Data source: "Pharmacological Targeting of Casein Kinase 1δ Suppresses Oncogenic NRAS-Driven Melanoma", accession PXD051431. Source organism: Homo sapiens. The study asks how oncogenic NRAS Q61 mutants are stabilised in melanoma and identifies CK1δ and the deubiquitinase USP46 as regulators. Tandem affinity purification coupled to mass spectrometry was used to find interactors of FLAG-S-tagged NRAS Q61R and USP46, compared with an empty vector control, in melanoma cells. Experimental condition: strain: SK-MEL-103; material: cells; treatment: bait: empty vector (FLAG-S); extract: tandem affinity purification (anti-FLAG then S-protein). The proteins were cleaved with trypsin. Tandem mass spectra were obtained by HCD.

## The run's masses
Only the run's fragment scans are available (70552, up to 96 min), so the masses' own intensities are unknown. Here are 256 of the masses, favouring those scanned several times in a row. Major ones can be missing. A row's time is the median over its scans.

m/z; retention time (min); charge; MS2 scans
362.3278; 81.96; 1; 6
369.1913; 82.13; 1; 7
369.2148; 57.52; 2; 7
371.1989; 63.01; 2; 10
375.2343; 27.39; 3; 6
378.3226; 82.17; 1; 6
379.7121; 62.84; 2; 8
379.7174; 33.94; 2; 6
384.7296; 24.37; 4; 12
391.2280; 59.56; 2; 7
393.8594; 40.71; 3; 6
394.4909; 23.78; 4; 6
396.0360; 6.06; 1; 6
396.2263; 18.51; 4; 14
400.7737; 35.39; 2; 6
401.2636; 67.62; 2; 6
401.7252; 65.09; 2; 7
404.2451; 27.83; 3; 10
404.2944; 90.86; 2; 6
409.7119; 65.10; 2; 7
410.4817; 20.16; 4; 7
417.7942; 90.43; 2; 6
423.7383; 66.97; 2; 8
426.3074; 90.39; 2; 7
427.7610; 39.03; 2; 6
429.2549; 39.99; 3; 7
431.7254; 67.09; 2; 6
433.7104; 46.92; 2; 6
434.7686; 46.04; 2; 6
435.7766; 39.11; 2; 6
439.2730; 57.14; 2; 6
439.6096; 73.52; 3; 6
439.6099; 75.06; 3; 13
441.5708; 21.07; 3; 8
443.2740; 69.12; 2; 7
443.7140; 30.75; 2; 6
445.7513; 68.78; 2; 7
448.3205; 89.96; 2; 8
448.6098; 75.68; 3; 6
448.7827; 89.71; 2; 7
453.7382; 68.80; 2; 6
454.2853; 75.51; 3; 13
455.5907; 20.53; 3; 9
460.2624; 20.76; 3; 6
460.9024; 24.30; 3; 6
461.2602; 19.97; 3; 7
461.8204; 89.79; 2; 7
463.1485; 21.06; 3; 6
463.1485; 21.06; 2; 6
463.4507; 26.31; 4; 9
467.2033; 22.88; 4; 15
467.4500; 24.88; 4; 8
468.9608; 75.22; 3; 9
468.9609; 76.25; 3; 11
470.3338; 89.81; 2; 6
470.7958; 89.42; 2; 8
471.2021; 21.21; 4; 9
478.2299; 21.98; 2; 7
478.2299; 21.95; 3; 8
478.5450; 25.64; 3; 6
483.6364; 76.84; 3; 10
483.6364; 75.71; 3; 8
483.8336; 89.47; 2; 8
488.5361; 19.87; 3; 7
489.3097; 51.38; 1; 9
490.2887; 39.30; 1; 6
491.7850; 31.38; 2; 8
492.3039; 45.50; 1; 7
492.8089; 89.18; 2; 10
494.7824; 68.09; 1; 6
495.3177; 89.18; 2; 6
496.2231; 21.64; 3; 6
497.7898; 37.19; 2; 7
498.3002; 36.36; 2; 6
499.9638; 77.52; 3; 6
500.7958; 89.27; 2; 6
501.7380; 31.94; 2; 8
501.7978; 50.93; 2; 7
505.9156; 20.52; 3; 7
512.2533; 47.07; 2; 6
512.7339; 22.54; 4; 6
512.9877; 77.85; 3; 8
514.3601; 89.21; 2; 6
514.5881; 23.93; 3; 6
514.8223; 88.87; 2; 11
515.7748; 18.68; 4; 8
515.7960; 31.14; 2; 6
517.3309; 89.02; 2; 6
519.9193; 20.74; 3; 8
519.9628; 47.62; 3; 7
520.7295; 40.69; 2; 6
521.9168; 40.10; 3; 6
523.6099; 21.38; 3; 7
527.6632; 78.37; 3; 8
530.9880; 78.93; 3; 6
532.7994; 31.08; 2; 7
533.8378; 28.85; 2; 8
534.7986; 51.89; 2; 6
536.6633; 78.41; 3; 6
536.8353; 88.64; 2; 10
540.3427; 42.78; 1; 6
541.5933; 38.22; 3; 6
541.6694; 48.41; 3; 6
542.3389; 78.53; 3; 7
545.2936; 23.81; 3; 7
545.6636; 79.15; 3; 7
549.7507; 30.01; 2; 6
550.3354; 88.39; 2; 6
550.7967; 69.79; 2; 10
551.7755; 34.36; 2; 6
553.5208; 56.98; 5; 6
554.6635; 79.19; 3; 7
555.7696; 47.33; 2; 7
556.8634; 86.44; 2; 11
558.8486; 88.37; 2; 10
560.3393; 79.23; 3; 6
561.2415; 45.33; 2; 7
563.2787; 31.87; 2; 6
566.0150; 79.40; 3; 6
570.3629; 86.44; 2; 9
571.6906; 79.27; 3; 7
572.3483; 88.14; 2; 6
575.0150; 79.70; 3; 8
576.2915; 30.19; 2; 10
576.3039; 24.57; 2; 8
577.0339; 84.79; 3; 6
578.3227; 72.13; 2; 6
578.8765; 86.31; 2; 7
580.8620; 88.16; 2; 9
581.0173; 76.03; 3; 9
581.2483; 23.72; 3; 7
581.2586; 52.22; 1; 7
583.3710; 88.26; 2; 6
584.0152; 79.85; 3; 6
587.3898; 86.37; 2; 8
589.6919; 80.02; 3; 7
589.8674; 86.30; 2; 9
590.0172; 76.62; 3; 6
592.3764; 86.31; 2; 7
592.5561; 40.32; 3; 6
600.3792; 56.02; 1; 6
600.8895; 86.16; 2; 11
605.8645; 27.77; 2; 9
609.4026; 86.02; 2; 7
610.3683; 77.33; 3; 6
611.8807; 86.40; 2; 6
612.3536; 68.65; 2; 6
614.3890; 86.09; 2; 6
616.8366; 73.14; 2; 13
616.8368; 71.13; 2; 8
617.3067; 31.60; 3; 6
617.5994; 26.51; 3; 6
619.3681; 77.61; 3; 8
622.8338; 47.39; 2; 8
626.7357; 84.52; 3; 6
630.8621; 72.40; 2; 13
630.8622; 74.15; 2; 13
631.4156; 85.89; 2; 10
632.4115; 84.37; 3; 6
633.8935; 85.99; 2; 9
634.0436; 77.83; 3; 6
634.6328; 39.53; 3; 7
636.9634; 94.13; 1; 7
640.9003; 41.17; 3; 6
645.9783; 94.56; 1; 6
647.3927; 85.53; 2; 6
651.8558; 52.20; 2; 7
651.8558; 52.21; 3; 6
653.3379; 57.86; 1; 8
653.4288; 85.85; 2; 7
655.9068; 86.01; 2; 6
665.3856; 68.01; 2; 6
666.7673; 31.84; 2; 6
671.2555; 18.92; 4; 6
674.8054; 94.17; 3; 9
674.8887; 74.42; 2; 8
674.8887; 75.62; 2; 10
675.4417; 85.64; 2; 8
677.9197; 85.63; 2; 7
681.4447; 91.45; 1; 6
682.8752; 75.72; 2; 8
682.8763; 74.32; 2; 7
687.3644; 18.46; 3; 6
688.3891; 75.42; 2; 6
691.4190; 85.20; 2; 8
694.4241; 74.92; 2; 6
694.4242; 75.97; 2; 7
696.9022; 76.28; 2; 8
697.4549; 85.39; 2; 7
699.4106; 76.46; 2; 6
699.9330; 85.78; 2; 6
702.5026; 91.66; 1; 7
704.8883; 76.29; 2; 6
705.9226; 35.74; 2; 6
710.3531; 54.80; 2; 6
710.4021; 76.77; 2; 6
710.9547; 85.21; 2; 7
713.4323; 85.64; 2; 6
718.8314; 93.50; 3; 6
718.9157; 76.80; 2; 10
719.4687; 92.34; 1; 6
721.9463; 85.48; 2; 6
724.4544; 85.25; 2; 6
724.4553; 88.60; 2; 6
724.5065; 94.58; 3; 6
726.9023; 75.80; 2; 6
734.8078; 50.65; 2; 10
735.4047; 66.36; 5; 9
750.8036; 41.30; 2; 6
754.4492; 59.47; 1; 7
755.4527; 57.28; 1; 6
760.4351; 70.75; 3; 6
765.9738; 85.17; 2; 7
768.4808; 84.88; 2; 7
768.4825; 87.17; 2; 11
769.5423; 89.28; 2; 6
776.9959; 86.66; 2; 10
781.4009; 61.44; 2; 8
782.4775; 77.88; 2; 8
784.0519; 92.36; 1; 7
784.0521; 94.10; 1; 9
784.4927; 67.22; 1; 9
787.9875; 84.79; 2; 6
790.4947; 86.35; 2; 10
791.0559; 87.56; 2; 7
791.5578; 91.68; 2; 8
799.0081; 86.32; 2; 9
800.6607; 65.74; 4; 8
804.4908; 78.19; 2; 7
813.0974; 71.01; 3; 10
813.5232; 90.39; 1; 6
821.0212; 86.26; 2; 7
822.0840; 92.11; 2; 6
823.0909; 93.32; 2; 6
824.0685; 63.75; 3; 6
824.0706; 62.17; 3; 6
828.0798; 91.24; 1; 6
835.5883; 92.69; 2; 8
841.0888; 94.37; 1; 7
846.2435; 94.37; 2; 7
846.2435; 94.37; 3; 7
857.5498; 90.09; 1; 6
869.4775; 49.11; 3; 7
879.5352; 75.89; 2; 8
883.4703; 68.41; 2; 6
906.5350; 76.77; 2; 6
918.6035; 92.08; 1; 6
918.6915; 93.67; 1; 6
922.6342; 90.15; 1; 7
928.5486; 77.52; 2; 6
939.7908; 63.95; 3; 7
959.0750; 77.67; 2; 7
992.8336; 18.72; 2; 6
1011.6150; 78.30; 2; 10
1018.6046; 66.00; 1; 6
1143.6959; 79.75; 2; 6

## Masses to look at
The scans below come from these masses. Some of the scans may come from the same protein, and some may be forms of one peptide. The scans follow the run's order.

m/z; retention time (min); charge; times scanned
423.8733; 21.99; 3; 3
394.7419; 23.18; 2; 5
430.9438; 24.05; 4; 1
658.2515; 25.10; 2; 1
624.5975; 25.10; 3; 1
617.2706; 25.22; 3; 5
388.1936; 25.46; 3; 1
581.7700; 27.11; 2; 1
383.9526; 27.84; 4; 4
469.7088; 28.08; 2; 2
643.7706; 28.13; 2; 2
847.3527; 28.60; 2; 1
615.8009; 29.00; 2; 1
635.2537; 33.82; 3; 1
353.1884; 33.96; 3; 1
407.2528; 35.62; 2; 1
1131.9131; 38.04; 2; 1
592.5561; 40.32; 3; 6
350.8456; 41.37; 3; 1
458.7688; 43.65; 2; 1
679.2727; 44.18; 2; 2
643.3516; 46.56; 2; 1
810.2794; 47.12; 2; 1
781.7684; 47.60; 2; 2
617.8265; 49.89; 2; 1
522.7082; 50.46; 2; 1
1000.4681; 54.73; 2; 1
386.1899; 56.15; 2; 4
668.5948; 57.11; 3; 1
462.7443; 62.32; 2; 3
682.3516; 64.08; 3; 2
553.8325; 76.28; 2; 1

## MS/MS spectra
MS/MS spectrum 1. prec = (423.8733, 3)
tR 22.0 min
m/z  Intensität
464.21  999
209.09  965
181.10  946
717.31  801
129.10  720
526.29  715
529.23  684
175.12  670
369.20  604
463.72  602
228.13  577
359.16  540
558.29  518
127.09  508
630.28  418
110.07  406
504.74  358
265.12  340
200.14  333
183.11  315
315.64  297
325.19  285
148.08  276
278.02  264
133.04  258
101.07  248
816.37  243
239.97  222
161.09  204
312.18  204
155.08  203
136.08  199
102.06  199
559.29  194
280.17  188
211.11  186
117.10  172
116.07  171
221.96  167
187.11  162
Best match: EPVQVSTC(+57.02)GHR 99%
From: TNF receptor-associated factor 4 (TRAF4, Q9BUZ4)
Annotated peaks:
101.07  imm(Q)
102.06  a1
110.07  imm(H)
133.04  imm(C(cam))
175.12  y1
187.11  int. VS
200.14  int. VQ-CO
209.09  b2-H2O
228.13  int. VQ
265.12  y4++
312.18  y2
315.64  y5++
325.19  int. PVQ
359.16  y6++
369.20  y3
463.72  y8-H2O++
464.21  y8-NH3++
529.23  y4
630.28  y5
717.31  y6
816.37  y7

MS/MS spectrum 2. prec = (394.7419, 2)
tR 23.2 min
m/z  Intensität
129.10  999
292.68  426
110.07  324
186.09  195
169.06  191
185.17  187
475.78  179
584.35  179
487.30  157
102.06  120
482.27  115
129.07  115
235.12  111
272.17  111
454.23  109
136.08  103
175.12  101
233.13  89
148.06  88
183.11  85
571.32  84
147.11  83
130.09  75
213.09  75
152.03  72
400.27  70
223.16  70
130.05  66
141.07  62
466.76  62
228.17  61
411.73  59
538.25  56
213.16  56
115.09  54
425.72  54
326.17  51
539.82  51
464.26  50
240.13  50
Best match: no peptide assigned

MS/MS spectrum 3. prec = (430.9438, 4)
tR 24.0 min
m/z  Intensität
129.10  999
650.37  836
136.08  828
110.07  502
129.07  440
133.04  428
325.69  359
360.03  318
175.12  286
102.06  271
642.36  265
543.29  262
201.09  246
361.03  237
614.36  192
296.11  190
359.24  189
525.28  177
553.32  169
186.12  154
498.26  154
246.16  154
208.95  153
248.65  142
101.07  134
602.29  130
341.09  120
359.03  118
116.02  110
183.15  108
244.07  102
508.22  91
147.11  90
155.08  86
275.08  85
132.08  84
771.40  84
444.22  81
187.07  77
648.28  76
Best match: QC(+57.02)C(+57.02)YNC(+57.02)GKPGHLAR 99%
From: CCHC-type zinc finger nucleic acid binding protein (CNBP, P62633)
Annotated peaks:
101.07  a1
110.07  imm(H)
133.04  imm(C(cam))
136.08  imm(Y)
175.12  y1
246.16  y2
248.65  y4++
325.69  y6++
359.24  y3
498.26  y9++
553.32  y5
650.37  y6

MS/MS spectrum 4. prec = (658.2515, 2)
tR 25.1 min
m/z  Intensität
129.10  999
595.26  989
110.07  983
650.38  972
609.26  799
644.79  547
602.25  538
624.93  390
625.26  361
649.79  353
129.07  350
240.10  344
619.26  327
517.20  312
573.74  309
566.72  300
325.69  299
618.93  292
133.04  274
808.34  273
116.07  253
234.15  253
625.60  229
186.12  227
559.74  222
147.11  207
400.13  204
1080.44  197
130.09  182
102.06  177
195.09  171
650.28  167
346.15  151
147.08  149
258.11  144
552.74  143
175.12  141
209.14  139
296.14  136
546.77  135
Best match: EQC(+57.02)C(+57.02)YNC(+57.02)GKP 50%
From: CCHC-type zinc finger nucleic acid binding protein (CNBP, P62633), if the peptide is right
Annotated peaks:
102.06  a1
116.07  y1
133.04  imm(C(cam))
240.10  b2-H2O
258.11  b2
400.13  b3-H2O

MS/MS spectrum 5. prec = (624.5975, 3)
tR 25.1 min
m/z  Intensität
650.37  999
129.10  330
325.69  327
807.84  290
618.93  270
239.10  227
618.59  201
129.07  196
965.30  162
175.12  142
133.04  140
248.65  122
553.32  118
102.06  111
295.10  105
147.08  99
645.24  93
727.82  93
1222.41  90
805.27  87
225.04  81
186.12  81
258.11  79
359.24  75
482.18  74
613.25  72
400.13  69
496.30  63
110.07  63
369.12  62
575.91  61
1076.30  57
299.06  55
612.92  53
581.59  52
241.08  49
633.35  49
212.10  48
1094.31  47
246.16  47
Best match: unidentified

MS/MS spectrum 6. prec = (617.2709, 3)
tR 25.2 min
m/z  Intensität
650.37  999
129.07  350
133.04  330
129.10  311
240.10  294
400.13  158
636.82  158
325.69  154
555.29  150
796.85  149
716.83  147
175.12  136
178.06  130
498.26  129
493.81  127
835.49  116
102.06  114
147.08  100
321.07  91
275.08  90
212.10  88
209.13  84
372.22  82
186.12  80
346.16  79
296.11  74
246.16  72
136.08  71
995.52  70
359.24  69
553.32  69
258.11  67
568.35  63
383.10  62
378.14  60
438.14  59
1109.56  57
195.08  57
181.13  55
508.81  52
Compared with scan 3, this peptide measures about 129.04 Da heavier. Shared peaks include that scan's y1, y2, y3, y5, y6, y6++ and y9++.
Best match: EQC(+57.02)C(+57.02)YNC(+57.02)GKPGHLAR 99%
From: CCHC-type zinc finger nucleic acid binding protein (CNBP, P62633)
Annotated peaks:
102.06  a1
133.04  imm(C(cam))
136.08  imm(Y)
175.12  y1
186.12  int. GK
240.10  b2-H2O
246.16  y2
258.11  b2
275.08  int. NC(+57.02)
321.07  int. C(+57.02)C(+57.02)
325.69  y6++
346.16  int. C(+57.02)GK
359.24  y3
400.13  b3-H2O
438.14  int. C(+57.02)YN
498.26  y9++
553.32  y5
555.29  y10++
636.82  y11++
650.37  y6
716.83  y12++
796.85  y13++
835.49  y8
995.52  y9
1109.56  y10

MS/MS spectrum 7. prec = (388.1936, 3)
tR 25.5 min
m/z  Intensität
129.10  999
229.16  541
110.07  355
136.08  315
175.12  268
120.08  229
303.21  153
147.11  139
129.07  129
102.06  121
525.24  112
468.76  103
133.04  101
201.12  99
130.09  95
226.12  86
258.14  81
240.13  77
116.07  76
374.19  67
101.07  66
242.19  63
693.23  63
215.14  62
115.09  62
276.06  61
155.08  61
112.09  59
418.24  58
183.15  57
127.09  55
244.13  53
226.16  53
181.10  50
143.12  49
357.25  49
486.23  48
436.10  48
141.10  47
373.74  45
Best match: LKEC(+57.02)C(+57.02)DKPL 70%
From: Albumin (ALB, P02769, Bos taurus), a common contaminant, if the peptide is right
Annotated peaks:
102.06  imm(E)
133.04  imm(C(cam))
229.16  y2
242.19  b2
357.25  y3
525.24  y8++

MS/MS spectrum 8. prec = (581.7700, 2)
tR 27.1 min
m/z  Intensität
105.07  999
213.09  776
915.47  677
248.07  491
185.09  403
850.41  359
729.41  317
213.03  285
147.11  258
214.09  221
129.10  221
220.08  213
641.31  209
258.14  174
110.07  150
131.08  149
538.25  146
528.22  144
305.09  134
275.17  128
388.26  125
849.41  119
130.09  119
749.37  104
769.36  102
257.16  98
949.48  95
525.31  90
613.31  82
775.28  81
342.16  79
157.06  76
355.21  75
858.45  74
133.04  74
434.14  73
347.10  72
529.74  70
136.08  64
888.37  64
Best match: SC(+57.02)GEFGHIQK 99%
From: CCHC-type zinc finger nucleic acid binding protein (CNBP, P62633)
Annotated peaks:
110.07  imm(H)
129.10  y1-H2O
130.09  y1-NH3
133.04  imm(C(cam))
147.11  y1
220.08  a2
248.07  b2
257.16  y2-H2O
258.14  y2-NH3
275.17  y2
305.09  b3
342.16  int. FGH
347.10  int. C(+57.02)GE
388.26  y3
434.14  b4
525.31  y4
529.74  y9-NH3++
538.25  y9++
729.41  y6
775.28  b7
858.45  y7
888.37  b8
915.47  y8

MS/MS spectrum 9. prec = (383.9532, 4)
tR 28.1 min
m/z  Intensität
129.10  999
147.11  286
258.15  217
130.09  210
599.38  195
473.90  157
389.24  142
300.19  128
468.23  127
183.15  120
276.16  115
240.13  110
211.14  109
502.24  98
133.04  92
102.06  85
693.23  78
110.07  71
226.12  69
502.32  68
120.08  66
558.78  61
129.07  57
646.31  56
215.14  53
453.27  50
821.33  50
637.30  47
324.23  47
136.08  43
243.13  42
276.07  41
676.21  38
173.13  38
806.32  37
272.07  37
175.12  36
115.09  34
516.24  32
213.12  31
Best match: LKEC(+57.02)C(+57.02)DKPLLEK 99%
From: Albumin (ALB, P02769, Bos taurus), a common contaminant
Annotated peaks:
102.06  imm(E)
129.10  y1-H2O
130.09  y1-NH3
133.04  imm(C(cam))
147.11  y1
258.15  y2-H2O
276.16  y2
300.19  y5++
324.23  int. PLL
389.24  y3
453.27  int. PLLE
473.90  y11+++
502.32  y4
516.24  b8++
599.38  y5
637.30  y10-H2O++
646.31  y10++
806.32  b6

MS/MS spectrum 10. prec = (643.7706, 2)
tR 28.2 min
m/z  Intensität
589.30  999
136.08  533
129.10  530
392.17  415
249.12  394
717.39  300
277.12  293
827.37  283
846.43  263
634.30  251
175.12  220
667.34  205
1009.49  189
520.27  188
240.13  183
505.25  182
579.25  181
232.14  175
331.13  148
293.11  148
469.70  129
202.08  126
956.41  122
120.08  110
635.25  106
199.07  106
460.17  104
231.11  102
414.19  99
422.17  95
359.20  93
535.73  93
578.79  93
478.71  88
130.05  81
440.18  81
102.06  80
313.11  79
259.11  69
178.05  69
Best match: (+42.01)-SSNEC(+57.02)FKC(+57.02)GR 99%
From: CCHC-type zinc finger nucleic acid binding protein (CNBP, P62633)
Annotated peaks:
102.06  a1
120.08  imm(F)
130.05  b1
175.12  y1
199.07  b2-H2O
232.14  y2
313.11  b3-H2O
331.13  b3
392.17  y3
414.19  y6++
460.17  b4
469.70  y7-H2O++
478.71  y7++
520.27  y4
535.73  y8++
579.25  y9++
635.25  precursor-NH3++
667.34  y5
827.37  y6
956.41  y7
Probably mixed in: EFYEKPTSER (2+), giving b2 277.12, b3 440.18, y5 589.30, y6 717.39, y7 846.43, y8 1009.49

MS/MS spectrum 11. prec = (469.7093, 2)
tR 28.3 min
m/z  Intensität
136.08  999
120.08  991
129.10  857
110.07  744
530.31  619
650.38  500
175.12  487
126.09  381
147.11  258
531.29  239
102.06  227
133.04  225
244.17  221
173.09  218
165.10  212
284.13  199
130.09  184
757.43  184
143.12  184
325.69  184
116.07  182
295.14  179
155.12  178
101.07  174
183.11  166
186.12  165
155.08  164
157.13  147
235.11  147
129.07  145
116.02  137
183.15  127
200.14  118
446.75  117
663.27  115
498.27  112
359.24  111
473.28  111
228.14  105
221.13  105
Best match: none found

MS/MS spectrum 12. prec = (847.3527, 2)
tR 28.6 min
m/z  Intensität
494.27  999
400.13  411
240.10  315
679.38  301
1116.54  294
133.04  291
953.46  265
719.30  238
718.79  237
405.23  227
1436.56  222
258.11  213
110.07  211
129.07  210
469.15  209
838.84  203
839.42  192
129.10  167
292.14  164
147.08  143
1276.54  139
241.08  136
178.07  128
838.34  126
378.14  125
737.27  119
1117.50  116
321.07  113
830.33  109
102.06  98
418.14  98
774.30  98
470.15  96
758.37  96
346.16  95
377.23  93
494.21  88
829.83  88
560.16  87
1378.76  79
Compared with scan 6, the neutral mass is about 156.10 Da lighter. Shared peaks include scan 6's b2. Moved by the same mass, divided by the ion's charge: that scan's y6 to 494.27 (y5 here), y8 to 679.38 (y7 here), y9 to 839.42 (y8 here), y10 to 953.46 (y9 here), y13++ to 718.79 (y12++ here).
Best match: EQC(+57.02)C(+57.02)YNC(+57.02)GKPGHLA 99%
From: CCHC-type zinc finger nucleic acid binding protein (CNBP, P62633)
Annotated peaks:
102.06  a1
110.07  imm(H)
133.04  imm(C(cam))
240.10  b2-H2O
241.08  b2-NH3
258.11  b2
292.14  int. PGH
321.07  int. C(+57.02)C(+57.02)
400.13  b3-H2O
405.23  int. PGHL
418.14  b3
494.27  y5
560.16  b4-H2O
679.38  y7
718.79  y12++
719.30  y12++ iso1
737.27  b12-H2O++
774.30  y13-NH3++
838.34  precursor-H2O++
838.84  precursor-NH3++
839.42  y8
953.46  y9
1116.54  y10
1276.54  y11
1436.56  y12

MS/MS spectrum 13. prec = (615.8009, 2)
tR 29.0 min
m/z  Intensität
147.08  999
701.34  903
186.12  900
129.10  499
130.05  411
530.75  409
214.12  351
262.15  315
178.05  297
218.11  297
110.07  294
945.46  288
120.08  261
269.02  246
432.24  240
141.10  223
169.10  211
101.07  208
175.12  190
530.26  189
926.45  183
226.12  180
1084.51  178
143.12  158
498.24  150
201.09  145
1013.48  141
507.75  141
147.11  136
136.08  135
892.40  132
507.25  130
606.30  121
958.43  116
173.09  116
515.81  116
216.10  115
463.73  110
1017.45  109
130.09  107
Best match: FQRPGDPQSAQ 99%
From: Splicing factor 1 (SF1, Q15637)
Annotated peaks:
101.07  imm(Q)
120.08  imm(F)
130.05  y1-NH3
147.08  y1
201.09  y2-NH3
216.10  int. QS
218.11  y2
226.12  int. PQ
432.24  b3
463.73  b8++
498.24  b9-H2O++
507.25  b9++
507.75  b9++ iso1
530.26  y5
701.34  b6
926.45  b8
1013.48  b9
1084.51  b10

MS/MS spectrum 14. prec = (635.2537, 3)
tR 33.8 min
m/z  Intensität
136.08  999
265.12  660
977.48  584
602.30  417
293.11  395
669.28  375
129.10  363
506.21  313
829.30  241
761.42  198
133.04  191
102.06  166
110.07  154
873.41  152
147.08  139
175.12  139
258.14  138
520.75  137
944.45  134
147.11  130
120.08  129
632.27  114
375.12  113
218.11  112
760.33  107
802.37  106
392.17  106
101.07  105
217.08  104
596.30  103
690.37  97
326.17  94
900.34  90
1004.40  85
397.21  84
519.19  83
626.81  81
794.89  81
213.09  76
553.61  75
Best match: KDC(+57.02)DLQEDAC(+57.02)YNC(+57.02)GR 99%
From: CCHC-type zinc finger nucleic acid binding protein (CNBP, P62633)
Annotated peaks:
101.07  imm(Q)
102.06  imm(E)
133.04  imm(C(cam))
136.08  imm(Y)
175.12  y1
392.17  y3
506.21  y4
519.19  b4
632.27  b5
669.28  y5
760.33  b6
829.30  y6
900.34  y7
1004.40  b8

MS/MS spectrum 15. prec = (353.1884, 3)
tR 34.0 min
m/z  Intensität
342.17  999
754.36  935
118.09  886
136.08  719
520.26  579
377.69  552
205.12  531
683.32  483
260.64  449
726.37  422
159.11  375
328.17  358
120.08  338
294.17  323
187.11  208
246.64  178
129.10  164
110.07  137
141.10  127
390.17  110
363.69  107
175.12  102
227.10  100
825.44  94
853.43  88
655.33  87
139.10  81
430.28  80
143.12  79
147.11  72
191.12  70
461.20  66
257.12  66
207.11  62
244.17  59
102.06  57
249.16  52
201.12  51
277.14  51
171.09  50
Best match: RHPEYAVSV 99%
From: Albumin (ALB, P02769, Bos taurus), a common contaminant
Annotated peaks:
102.06  imm(E)
110.07  imm(H)
118.09  y1
136.08  imm(Y)
187.11  y2-H2O
205.12  y2
227.10  int. PE
260.64  b4++
277.14  b2-NH3
294.17  b2
342.17  b5++
377.69  b6++
390.17  int. PEY
461.20  int. PEYA
520.26  b4
655.33  a5
683.32  b5
726.37  a6
754.36  b6
825.44  a7
853.43  b7

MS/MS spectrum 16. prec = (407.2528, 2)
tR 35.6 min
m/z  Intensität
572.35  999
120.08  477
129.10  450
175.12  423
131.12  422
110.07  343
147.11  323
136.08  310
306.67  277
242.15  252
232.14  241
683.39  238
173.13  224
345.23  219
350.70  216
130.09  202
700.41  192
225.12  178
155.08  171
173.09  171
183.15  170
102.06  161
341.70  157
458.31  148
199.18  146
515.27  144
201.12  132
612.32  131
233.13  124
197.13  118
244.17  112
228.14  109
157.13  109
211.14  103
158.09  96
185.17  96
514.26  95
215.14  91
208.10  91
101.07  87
Best match: LQNIIGR 99%
From: F-box only protein 5 (FBXO5, Q9UKT4)
Annotated peaks:
101.07  imm(Q)
158.09  y1-NH3
175.12  y1
225.12  b2-NH3
232.14  y2
242.15  b2
345.23  y3
458.31  y4
572.35  y5
683.39  y6-NH3
700.41  y6

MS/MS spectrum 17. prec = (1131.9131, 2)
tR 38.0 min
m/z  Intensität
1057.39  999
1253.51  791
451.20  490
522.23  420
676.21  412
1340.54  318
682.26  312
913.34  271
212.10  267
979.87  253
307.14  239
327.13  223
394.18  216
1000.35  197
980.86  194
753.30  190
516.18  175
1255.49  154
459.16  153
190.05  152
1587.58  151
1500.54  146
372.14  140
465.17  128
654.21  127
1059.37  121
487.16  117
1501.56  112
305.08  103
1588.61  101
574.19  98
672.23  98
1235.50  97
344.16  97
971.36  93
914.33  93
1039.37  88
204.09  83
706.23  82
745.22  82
Best match: (+42.01)-M(+15.99)DPNC(+57.02)SC(+57.02)SPVGSC(+57.02)AC(+57.02)AGSC(+57.02)K 99%
From: Metallothionein-1X (MT1X, P80297)
Annotated peaks:
190.05  b1
212.10  int. PN
305.08  b2
307.14  y2
327.13  int. DPN
372.14  int. PNC(+57.02)
394.18  y3
451.20  y4
459.16  int. PNC(+57.02)S
487.16  int. DPNC(+57.02)
516.18  b4
522.23  y5
676.21  b5
682.26  y6
706.23  int. PNC(+57.02)SC(+57.02)S
745.22  b6-H2O
753.30  y7
913.34  y8
971.36  y18-NH3++
979.87  y18++
1039.37  y10-H2O
1057.39  y10
1235.50  y12-H2O
1253.51  y12
1340.54  y13

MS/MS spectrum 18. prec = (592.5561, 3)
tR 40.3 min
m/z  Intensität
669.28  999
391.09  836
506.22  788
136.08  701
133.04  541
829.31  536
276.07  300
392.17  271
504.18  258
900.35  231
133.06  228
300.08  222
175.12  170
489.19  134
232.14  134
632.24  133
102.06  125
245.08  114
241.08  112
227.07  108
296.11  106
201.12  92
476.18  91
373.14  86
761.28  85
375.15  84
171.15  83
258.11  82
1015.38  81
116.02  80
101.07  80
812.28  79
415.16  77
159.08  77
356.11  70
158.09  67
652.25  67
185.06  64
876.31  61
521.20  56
Compared with scan 14, this peptide measures about 128.09 Da lighter. The peaks in common include that scan's y1, y3, y4, y5, y6 and y7. Shifted by that mass: scan 14's b4 to 391.09 (b3 here), b5 to 504.18 (b4 here), b6 to 632.24 (b5 here), b8 to 876.31 (b7 here).
Best match: DC(+57.02)DLQEDAC(+57.02)YNC(+57.02)GR 99%
From: CCHC-type zinc finger nucleic acid binding protein (CNBP, P62633)
Annotated peaks:
101.07  imm(Q)
102.06  imm(E)
133.04  imm(C(cam))
136.08  imm(Y)
158.09  y1-NH3
175.12  y1
227.07  int. ED-H2O
232.14  y2
245.08  int. ED
258.11  int. QE
276.07  b2
373.14  int. QED
375.15  y3-NH3
391.09  b3
392.17  y3
415.16  y6++
476.18  a4
489.19  y4-NH3
504.18  b4
506.22  y4
632.24  b5
652.25  y5-NH3
669.28  y5
761.28  b6
812.28  y6-NH3
829.31  y6
876.31  b7
900.35  y7
1015.38  y8

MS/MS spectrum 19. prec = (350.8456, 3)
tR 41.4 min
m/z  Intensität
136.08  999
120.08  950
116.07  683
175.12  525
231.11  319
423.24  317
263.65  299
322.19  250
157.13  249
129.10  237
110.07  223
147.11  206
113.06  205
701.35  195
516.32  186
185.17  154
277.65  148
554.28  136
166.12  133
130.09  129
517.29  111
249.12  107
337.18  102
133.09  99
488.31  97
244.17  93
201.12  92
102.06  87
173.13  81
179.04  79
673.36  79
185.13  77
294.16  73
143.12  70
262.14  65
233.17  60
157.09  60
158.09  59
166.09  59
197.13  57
Best match: RHPYFYAP 95%
From: Albumin (ALB, P02769, Bos taurus), a common contaminant
Annotated peaks:
110.07  imm(H)
116.07  y1
120.08  imm(F)
136.08  imm(Y)
277.65  b4++
294.16  b2
554.28  b4
673.36  a5
701.35  b5

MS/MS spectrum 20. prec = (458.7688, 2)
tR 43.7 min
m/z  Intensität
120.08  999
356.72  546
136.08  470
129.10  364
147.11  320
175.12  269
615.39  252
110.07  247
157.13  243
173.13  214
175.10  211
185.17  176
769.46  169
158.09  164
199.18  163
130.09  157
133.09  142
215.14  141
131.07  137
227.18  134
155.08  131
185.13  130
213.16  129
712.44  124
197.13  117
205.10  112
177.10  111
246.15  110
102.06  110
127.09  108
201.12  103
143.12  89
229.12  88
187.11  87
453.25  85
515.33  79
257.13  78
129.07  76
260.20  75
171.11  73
Best match: FGPGGQLIK 90%
From: Protein transport protein Sec16A (SEC16A, O15027)
Annotated peaks:
120.08  imm(F)
129.10  y1-H2O
130.09  y1-NH3
147.11  y1
177.10  a2
205.10  b2
260.20  y2
356.72  y7++
453.25  int. PGGQL
615.39  y6
712.44  y7
769.46  y8

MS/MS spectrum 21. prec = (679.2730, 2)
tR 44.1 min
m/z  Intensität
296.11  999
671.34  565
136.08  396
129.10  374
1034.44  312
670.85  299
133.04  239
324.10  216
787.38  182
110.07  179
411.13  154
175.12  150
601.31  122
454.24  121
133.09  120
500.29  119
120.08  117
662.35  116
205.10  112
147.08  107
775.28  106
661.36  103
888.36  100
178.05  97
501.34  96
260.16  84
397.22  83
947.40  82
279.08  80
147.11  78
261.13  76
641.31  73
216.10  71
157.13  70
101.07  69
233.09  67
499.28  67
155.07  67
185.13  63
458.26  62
Best match: C(+57.02)YSC(+57.02)GEFGHIQ 99%
From: CCHC-type zinc finger nucleic acid binding protein (CNBP, P62633)
Annotated peaks:
101.07  imm(Q)
110.07  imm(H)
120.08  imm(F)
133.04  a1
136.08  imm(Y)
147.08  y1
205.10  int. FG
260.16  y2
296.11  a2
324.10  b2
397.22  y3
411.13  b3
454.24  y4
601.31  y5
787.38  y7
947.40  y8
1034.44  y9

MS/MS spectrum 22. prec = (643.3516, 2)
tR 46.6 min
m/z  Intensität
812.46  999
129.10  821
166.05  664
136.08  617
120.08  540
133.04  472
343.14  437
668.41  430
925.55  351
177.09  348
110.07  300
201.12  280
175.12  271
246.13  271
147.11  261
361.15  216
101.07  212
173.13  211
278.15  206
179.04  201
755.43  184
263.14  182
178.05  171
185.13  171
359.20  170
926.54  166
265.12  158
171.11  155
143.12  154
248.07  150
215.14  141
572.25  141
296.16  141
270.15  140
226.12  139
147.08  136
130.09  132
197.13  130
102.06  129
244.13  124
Best match: LSC(+57.02)IGSPIVSPR 99%
From: F-box only protein 5 (FBXO5, Q9UKT4)
Annotated peaks:
133.04  imm(C(cam))
173.13  a2
175.12  y1
201.12  b2
343.14  b3-H2O
359.20  y3
361.15  b3
668.41  y6
755.43  y7
812.46  y8
925.55  y9

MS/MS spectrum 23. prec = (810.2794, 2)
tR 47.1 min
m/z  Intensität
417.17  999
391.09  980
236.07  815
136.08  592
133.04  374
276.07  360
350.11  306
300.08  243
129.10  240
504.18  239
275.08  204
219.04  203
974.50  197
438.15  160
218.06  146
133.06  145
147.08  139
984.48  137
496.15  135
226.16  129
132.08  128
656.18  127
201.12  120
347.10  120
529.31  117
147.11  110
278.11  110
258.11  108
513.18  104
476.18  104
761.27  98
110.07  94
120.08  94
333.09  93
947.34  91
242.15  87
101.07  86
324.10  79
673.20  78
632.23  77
Compared with scan 18, the neutral mass is about 156.10 Da lighter. The peaks in common include that scan's b2, b3, b4, b5 and b6. Moved by the same mass: that scan's y3 to 236.07 (y2 here), y4 to 350.11 (y3 here), y5 to 513.18 (y4 here), y6 to 673.20 (y5 here).
Best match: DC(+57.02)DLQEDAC(+57.02)YNC(+57.02)G 99%
From: CCHC-type zinc finger nucleic acid binding protein (CNBP, P62633)
Annotated peaks:
101.07  imm(Q)
133.04  imm(C(cam))
136.08  imm(Y)
218.06  y2-H2O
236.07  y2
242.15  int. LQ
258.11  int. QE
275.08  int. NC(+57.02)
276.07  b2
278.11  int. YN
324.10  int. C(+57.02)Y
333.09  y3-NH3
347.10  int. DAC(+57.02)
350.11  y3
391.09  b3
438.15  int. C(+57.02)YN
476.18  a4
496.15  y4-NH3
504.18  b4
513.18  y4
632.23  b5
656.18  y5-NH3
673.20  y5
761.27  b6
947.34  b8

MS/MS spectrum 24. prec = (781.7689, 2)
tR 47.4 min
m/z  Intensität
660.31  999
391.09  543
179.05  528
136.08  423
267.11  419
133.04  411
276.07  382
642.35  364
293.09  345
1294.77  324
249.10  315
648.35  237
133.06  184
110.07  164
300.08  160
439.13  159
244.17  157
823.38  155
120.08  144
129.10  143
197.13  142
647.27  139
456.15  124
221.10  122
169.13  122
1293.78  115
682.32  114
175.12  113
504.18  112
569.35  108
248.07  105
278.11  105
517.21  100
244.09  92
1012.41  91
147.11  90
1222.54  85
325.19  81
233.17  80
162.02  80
Relative to scan 23, the neutral mass is about 57.02 Da lighter. Shared peaks include that scan's b2, b3 and b4. Shifted by that mass: that scan's y2 to 179.05 (y1 here), y3 to 293.09 (y2 here), y4 to 456.15 (y3 here).
Best match: DC(+57.02)DLQEDAC(+57.02)YNC(+57.02) 99%
From: CCHC-type zinc finger nucleic acid binding protein (CNBP, P62633)
Annotated peaks:
133.04  imm(C(cam))
136.08  imm(Y)
179.05  y1
248.07  a2
276.07  b2
293.09  y2
391.09  b3
439.13  y3-NH3
456.15  y3
504.18  b4
517.21  int. C(+57.02)DLQ

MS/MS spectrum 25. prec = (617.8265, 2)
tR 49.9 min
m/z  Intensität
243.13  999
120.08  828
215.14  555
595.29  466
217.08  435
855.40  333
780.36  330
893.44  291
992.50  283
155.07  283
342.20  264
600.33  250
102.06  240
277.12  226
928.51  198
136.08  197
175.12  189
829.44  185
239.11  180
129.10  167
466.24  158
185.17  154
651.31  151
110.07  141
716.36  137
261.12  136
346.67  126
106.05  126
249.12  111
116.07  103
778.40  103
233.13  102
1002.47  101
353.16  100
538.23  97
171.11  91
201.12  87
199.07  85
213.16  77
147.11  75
Best match: IEVIEIM(+15.99)TDR 99%
From: Heterogeneous nuclear ribonucleoprotein A1 (HNRNPA1, P09651) (or a close relative)
Annotated peaks:
102.06  imm(E)
175.12  y1
215.14  a2
243.13  b2
342.20  b3
538.23  y4
651.31  y5
716.36  y6-CH4SO
780.36  y6
829.44  y7-CH4SO
893.44  y7
928.51  y8-CH4SO
992.50  y8

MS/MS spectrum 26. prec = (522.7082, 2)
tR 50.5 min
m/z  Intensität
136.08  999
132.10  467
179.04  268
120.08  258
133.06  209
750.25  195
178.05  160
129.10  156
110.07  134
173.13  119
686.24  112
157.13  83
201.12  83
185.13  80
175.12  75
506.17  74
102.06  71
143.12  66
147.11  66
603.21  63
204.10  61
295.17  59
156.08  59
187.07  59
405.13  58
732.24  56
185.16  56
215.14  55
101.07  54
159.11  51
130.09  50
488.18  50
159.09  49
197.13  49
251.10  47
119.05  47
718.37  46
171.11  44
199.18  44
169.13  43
Best match: M(+15.99)PC(+57.02)TEDYL 98%
From: Albumin (ALB, P02769, Bos taurus), a common contaminant
Annotated peaks:
102.06  imm(E)
132.10  y1
136.08  imm(Y)
295.17  y2
405.13  b3
488.18  int. PC(+57.02)TE
506.17  b4
603.21  int. PC(+57.02)TED
686.24  b6-CH4SO
732.24  b6-H2O
750.25  b6

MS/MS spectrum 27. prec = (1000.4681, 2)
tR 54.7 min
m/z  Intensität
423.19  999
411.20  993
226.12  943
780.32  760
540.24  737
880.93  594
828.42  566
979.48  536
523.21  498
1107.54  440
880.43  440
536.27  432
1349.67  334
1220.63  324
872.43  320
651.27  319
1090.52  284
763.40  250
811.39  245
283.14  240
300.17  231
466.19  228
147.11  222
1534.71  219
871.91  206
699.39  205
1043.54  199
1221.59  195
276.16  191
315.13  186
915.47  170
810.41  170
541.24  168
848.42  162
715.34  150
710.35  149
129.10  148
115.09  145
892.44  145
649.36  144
Best match: (-17.03)-QEPQGQEIQSENLIM(+15.99)EK 99%
From: Angiomotin (AMOT, Q4VCS5)
Annotated peaks:
129.10  y1-H2O
147.11  y1
226.12  int. PQ
276.16  y2
283.14  int. PQG
315.13  int. GQE
411.20  int. PQGQ
423.19  y3
466.19  b4
523.21  b5
536.27  y4
540.24  int. PQGQE
649.36  y5
651.27  b6
763.40  y6
780.32  b7
871.91  y15-NH3++
880.43  y15++
880.93  y15++ iso1
892.44  y7
979.48  y8
1043.54  y9-CH4SO
1107.54  y9
1349.67  y11

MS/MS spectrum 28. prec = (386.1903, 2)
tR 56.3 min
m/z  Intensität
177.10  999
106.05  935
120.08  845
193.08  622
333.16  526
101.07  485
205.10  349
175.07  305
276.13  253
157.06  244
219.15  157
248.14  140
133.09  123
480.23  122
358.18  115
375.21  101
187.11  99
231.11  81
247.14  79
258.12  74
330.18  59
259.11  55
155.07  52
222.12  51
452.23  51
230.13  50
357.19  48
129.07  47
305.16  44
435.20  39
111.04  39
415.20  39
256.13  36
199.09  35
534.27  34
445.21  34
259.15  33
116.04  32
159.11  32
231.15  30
Best match: GFQFVSS 95%
From: CCHC-type zinc finger nucleic acid binding protein (CNBP, P62633)
Annotated peaks:
101.07  imm(Q)
106.05  y1
120.08  imm(F)
159.11  int. VS-CO
175.07  y2-H2O
177.10  a2
187.11  int. VS
193.08  y2
205.10  b2
219.15  int. FV-CO
247.14  int. FV
248.14  int. FQ-CO
276.13  int. FQ
305.16  a3
333.16  b3
375.21  int. QFV
452.23  a4
480.23  b4

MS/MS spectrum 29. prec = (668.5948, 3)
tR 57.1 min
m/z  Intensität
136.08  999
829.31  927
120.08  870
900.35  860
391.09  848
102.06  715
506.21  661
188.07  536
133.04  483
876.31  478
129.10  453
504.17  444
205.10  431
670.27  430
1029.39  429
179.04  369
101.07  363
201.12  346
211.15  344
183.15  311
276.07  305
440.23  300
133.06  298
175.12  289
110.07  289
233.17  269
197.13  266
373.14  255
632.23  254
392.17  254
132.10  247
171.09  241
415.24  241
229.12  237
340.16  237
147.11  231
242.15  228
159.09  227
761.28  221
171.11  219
Best match: DC(+57.02)DLQEDVEAC(+57.02)YNC(+57.02)GR 99%
From: Isoform 5 of CCHC-type zinc finger nucleic acid binding protein (CNBP, P62633-5)
Annotated peaks:
101.07  imm(Q)
102.06  imm(E)
133.04  imm(C(cam))
136.08  imm(Y)
175.12  y1
201.12  int. DL-CO
229.12  int. DL
242.15  int. LQ
276.07  b2
373.14  int. QED
391.09  b3
392.17  y3
504.17  b4
506.21  y4
632.23  b5
761.28  b6
829.31  y6
876.31  b7
900.35  y7
1029.39  y8

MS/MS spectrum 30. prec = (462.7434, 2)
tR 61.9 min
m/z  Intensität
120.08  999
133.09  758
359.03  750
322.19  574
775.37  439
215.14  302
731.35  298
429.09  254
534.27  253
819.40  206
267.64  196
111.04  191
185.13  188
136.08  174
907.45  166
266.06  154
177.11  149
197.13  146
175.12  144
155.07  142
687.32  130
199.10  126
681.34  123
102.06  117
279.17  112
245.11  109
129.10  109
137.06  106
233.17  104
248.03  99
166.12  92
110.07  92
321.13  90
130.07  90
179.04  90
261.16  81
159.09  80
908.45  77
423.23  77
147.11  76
Best match: TITADTFR 50%
From: Erythropoietin (EPO, P01588), if the peptide is right
Annotated peaks:
120.08  imm(F)
175.12  y1
197.13  b2-H2O
215.14  b2
322.19  y2
423.23  y3

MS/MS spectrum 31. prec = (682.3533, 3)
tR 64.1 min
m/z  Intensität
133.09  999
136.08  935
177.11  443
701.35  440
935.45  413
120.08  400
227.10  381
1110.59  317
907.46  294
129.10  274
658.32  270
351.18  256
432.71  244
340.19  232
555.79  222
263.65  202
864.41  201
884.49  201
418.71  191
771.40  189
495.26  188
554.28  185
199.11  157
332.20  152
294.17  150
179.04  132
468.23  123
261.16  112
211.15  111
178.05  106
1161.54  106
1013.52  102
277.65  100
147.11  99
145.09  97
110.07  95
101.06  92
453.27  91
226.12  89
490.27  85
Compared with scan 19, the neutral mass is about 994.52 Da heavier. Recurring here: scan 19's b2, b4, b4++ and b5. Shifted by that mass: that scan's y1 to 1110.59 (y9 here).
Best match: RHPYFYAPELLYYANK 99%
From: Albumin (ALB, P02769, Bos taurus), a common contaminant
Annotated peaks:
110.07  imm(H)
120.08  imm(F)
129.10  y1-H2O
136.08  imm(Y)
147.11  y1
199.11  int. PE-CO
227.10  int. PE
261.16  y2
277.65  b4++
294.17  b2
332.20  y3
340.19  int. PEL
351.18  b5++
432.71  b6++
453.27  int. PELL
468.23  b7++
495.26  y4
554.28  b4
555.79  y9++
658.32  y5
701.35  b5
771.40  y6
864.41  b6
884.49  y7
907.46  a7
935.45  b7
1013.52  y8
1110.59  y9
1161.54  b9

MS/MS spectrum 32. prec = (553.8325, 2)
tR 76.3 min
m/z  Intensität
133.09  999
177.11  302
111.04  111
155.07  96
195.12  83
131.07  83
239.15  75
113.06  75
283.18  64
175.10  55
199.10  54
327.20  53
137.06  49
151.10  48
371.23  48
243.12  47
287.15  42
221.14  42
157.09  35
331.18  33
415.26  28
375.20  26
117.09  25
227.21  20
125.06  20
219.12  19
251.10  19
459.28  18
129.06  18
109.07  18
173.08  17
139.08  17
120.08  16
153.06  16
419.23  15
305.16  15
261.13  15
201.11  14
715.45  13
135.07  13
Best match: unassigned

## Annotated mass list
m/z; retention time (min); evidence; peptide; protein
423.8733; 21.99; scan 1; EPVQVSTC(+57.02)GHR; TRAF4
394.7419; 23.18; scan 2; unknown; -
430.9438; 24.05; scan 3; QC(+57.02)C(+57.02)YNC(+57.02)GKPGHLAR; CNBP
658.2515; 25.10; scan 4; EQC(+57.02)C(+57.02)YNC(+57.02)GKP (only a guess); CNBP, if the peptide is right
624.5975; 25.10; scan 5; unknown; -
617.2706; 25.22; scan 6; EQC(+57.02)C(+57.02)YNC(+57.02)GKPGHLAR; CNBP
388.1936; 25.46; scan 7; LKEC(+57.02)C(+57.02)DKPL (uncertain); ALB of Bos taurus, a contaminant, if the peptide is right
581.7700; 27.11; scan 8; SC(+57.02)GEFGHIQK; CNBP
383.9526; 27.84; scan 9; LKEC(+57.02)C(+57.02)DKPLLEK; ALB of Bos taurus, a contaminant
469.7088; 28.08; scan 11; unknown; -
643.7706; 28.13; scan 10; (+42.01)-SSNEC(+57.02)FKC(+57.02)GR; CNBP
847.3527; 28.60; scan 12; EQC(+57.02)C(+57.02)YNC(+57.02)GKPGHLA; CNBP
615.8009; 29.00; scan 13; FQRPGDPQSAQ; SF1
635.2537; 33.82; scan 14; KDC(+57.02)DLQEDAC(+57.02)YNC(+57.02)GR; CNBP
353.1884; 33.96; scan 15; RHPEYAVSV; ALB of Bos taurus, a contaminant
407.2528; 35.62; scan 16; LQNIIGR; FBXO5
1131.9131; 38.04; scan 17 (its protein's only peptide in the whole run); (+42.01)-M(+15.99)DPNC(+57.02)SC(+57.02)SPVGSC(+57.02)AC(+57.02)AGSC(+57.02)K; MT1X (rests on one peptide)
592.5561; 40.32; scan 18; DC(+57.02)DLQEDAC(+57.02)YNC(+57.02)GR; CNBP
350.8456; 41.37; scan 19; RHPYFYAP; ALB of Bos taurus, a contaminant
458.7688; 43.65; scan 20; FGPGGQLIK; SEC16A
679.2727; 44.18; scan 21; C(+57.02)YSC(+57.02)GEFGHIQ; CNBP
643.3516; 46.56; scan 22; LSC(+57.02)IGSPIVSPR; FBXO5
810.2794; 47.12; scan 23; DC(+57.02)DLQEDAC(+57.02)YNC(+57.02)G; CNBP
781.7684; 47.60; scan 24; DC(+57.02)DLQEDAC(+57.02)YNC(+57.02); CNBP
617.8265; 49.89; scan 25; IEVIEIM(+15.99)TDR; HNRNPA1 (or a close relative)
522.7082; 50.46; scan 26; M(+15.99)PC(+57.02)TEDYL; ALB of Bos taurus, a contaminant
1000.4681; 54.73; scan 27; (-17.03)-QEPQGQEIQSENLIM(+15.99)EK; AMOT
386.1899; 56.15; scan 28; GFQFVSS; CNBP
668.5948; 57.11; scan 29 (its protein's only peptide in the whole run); DC(+57.02)DLQEDVEAC(+57.02)YNC(+57.02)GR; CNBP (rests on one peptide)
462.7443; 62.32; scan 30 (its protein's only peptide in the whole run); TITADTFR (uncertain); EPO, if the peptide is right (rests on one peptide)
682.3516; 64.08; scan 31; RHPYFYAPELLYYANK; ALB of Bos taurus, a contaminant
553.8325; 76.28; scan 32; unknown; -

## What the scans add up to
- Scans 3, 6, 8, 10, 12, 14, 18, 21, 23, 24 and 28: 11 peptides of CCHC-type zinc finger nucleic acid binding protein (CNBP, P62633). These scans cover residues 2-11, 42-48, 65-79, 95-109 and 119-130 of its 177 residues. Scan 4 may belong here too.
- Scans 9, 15, 19, 26 and 31: 5 peptides of Albumin (ALB, P02769, Bos taurus), a common contaminant. These scans cover residues 168-183, 298-309, 360-368 and 469-476 of its 607 residues. Scan 7 may belong here too.
- Scans 16 and 22: 2 peptides of F-box only protein 5 (FBXO5, Q9UKT4). These scans cover residues 93-104 and 231-237 of its 447 residues.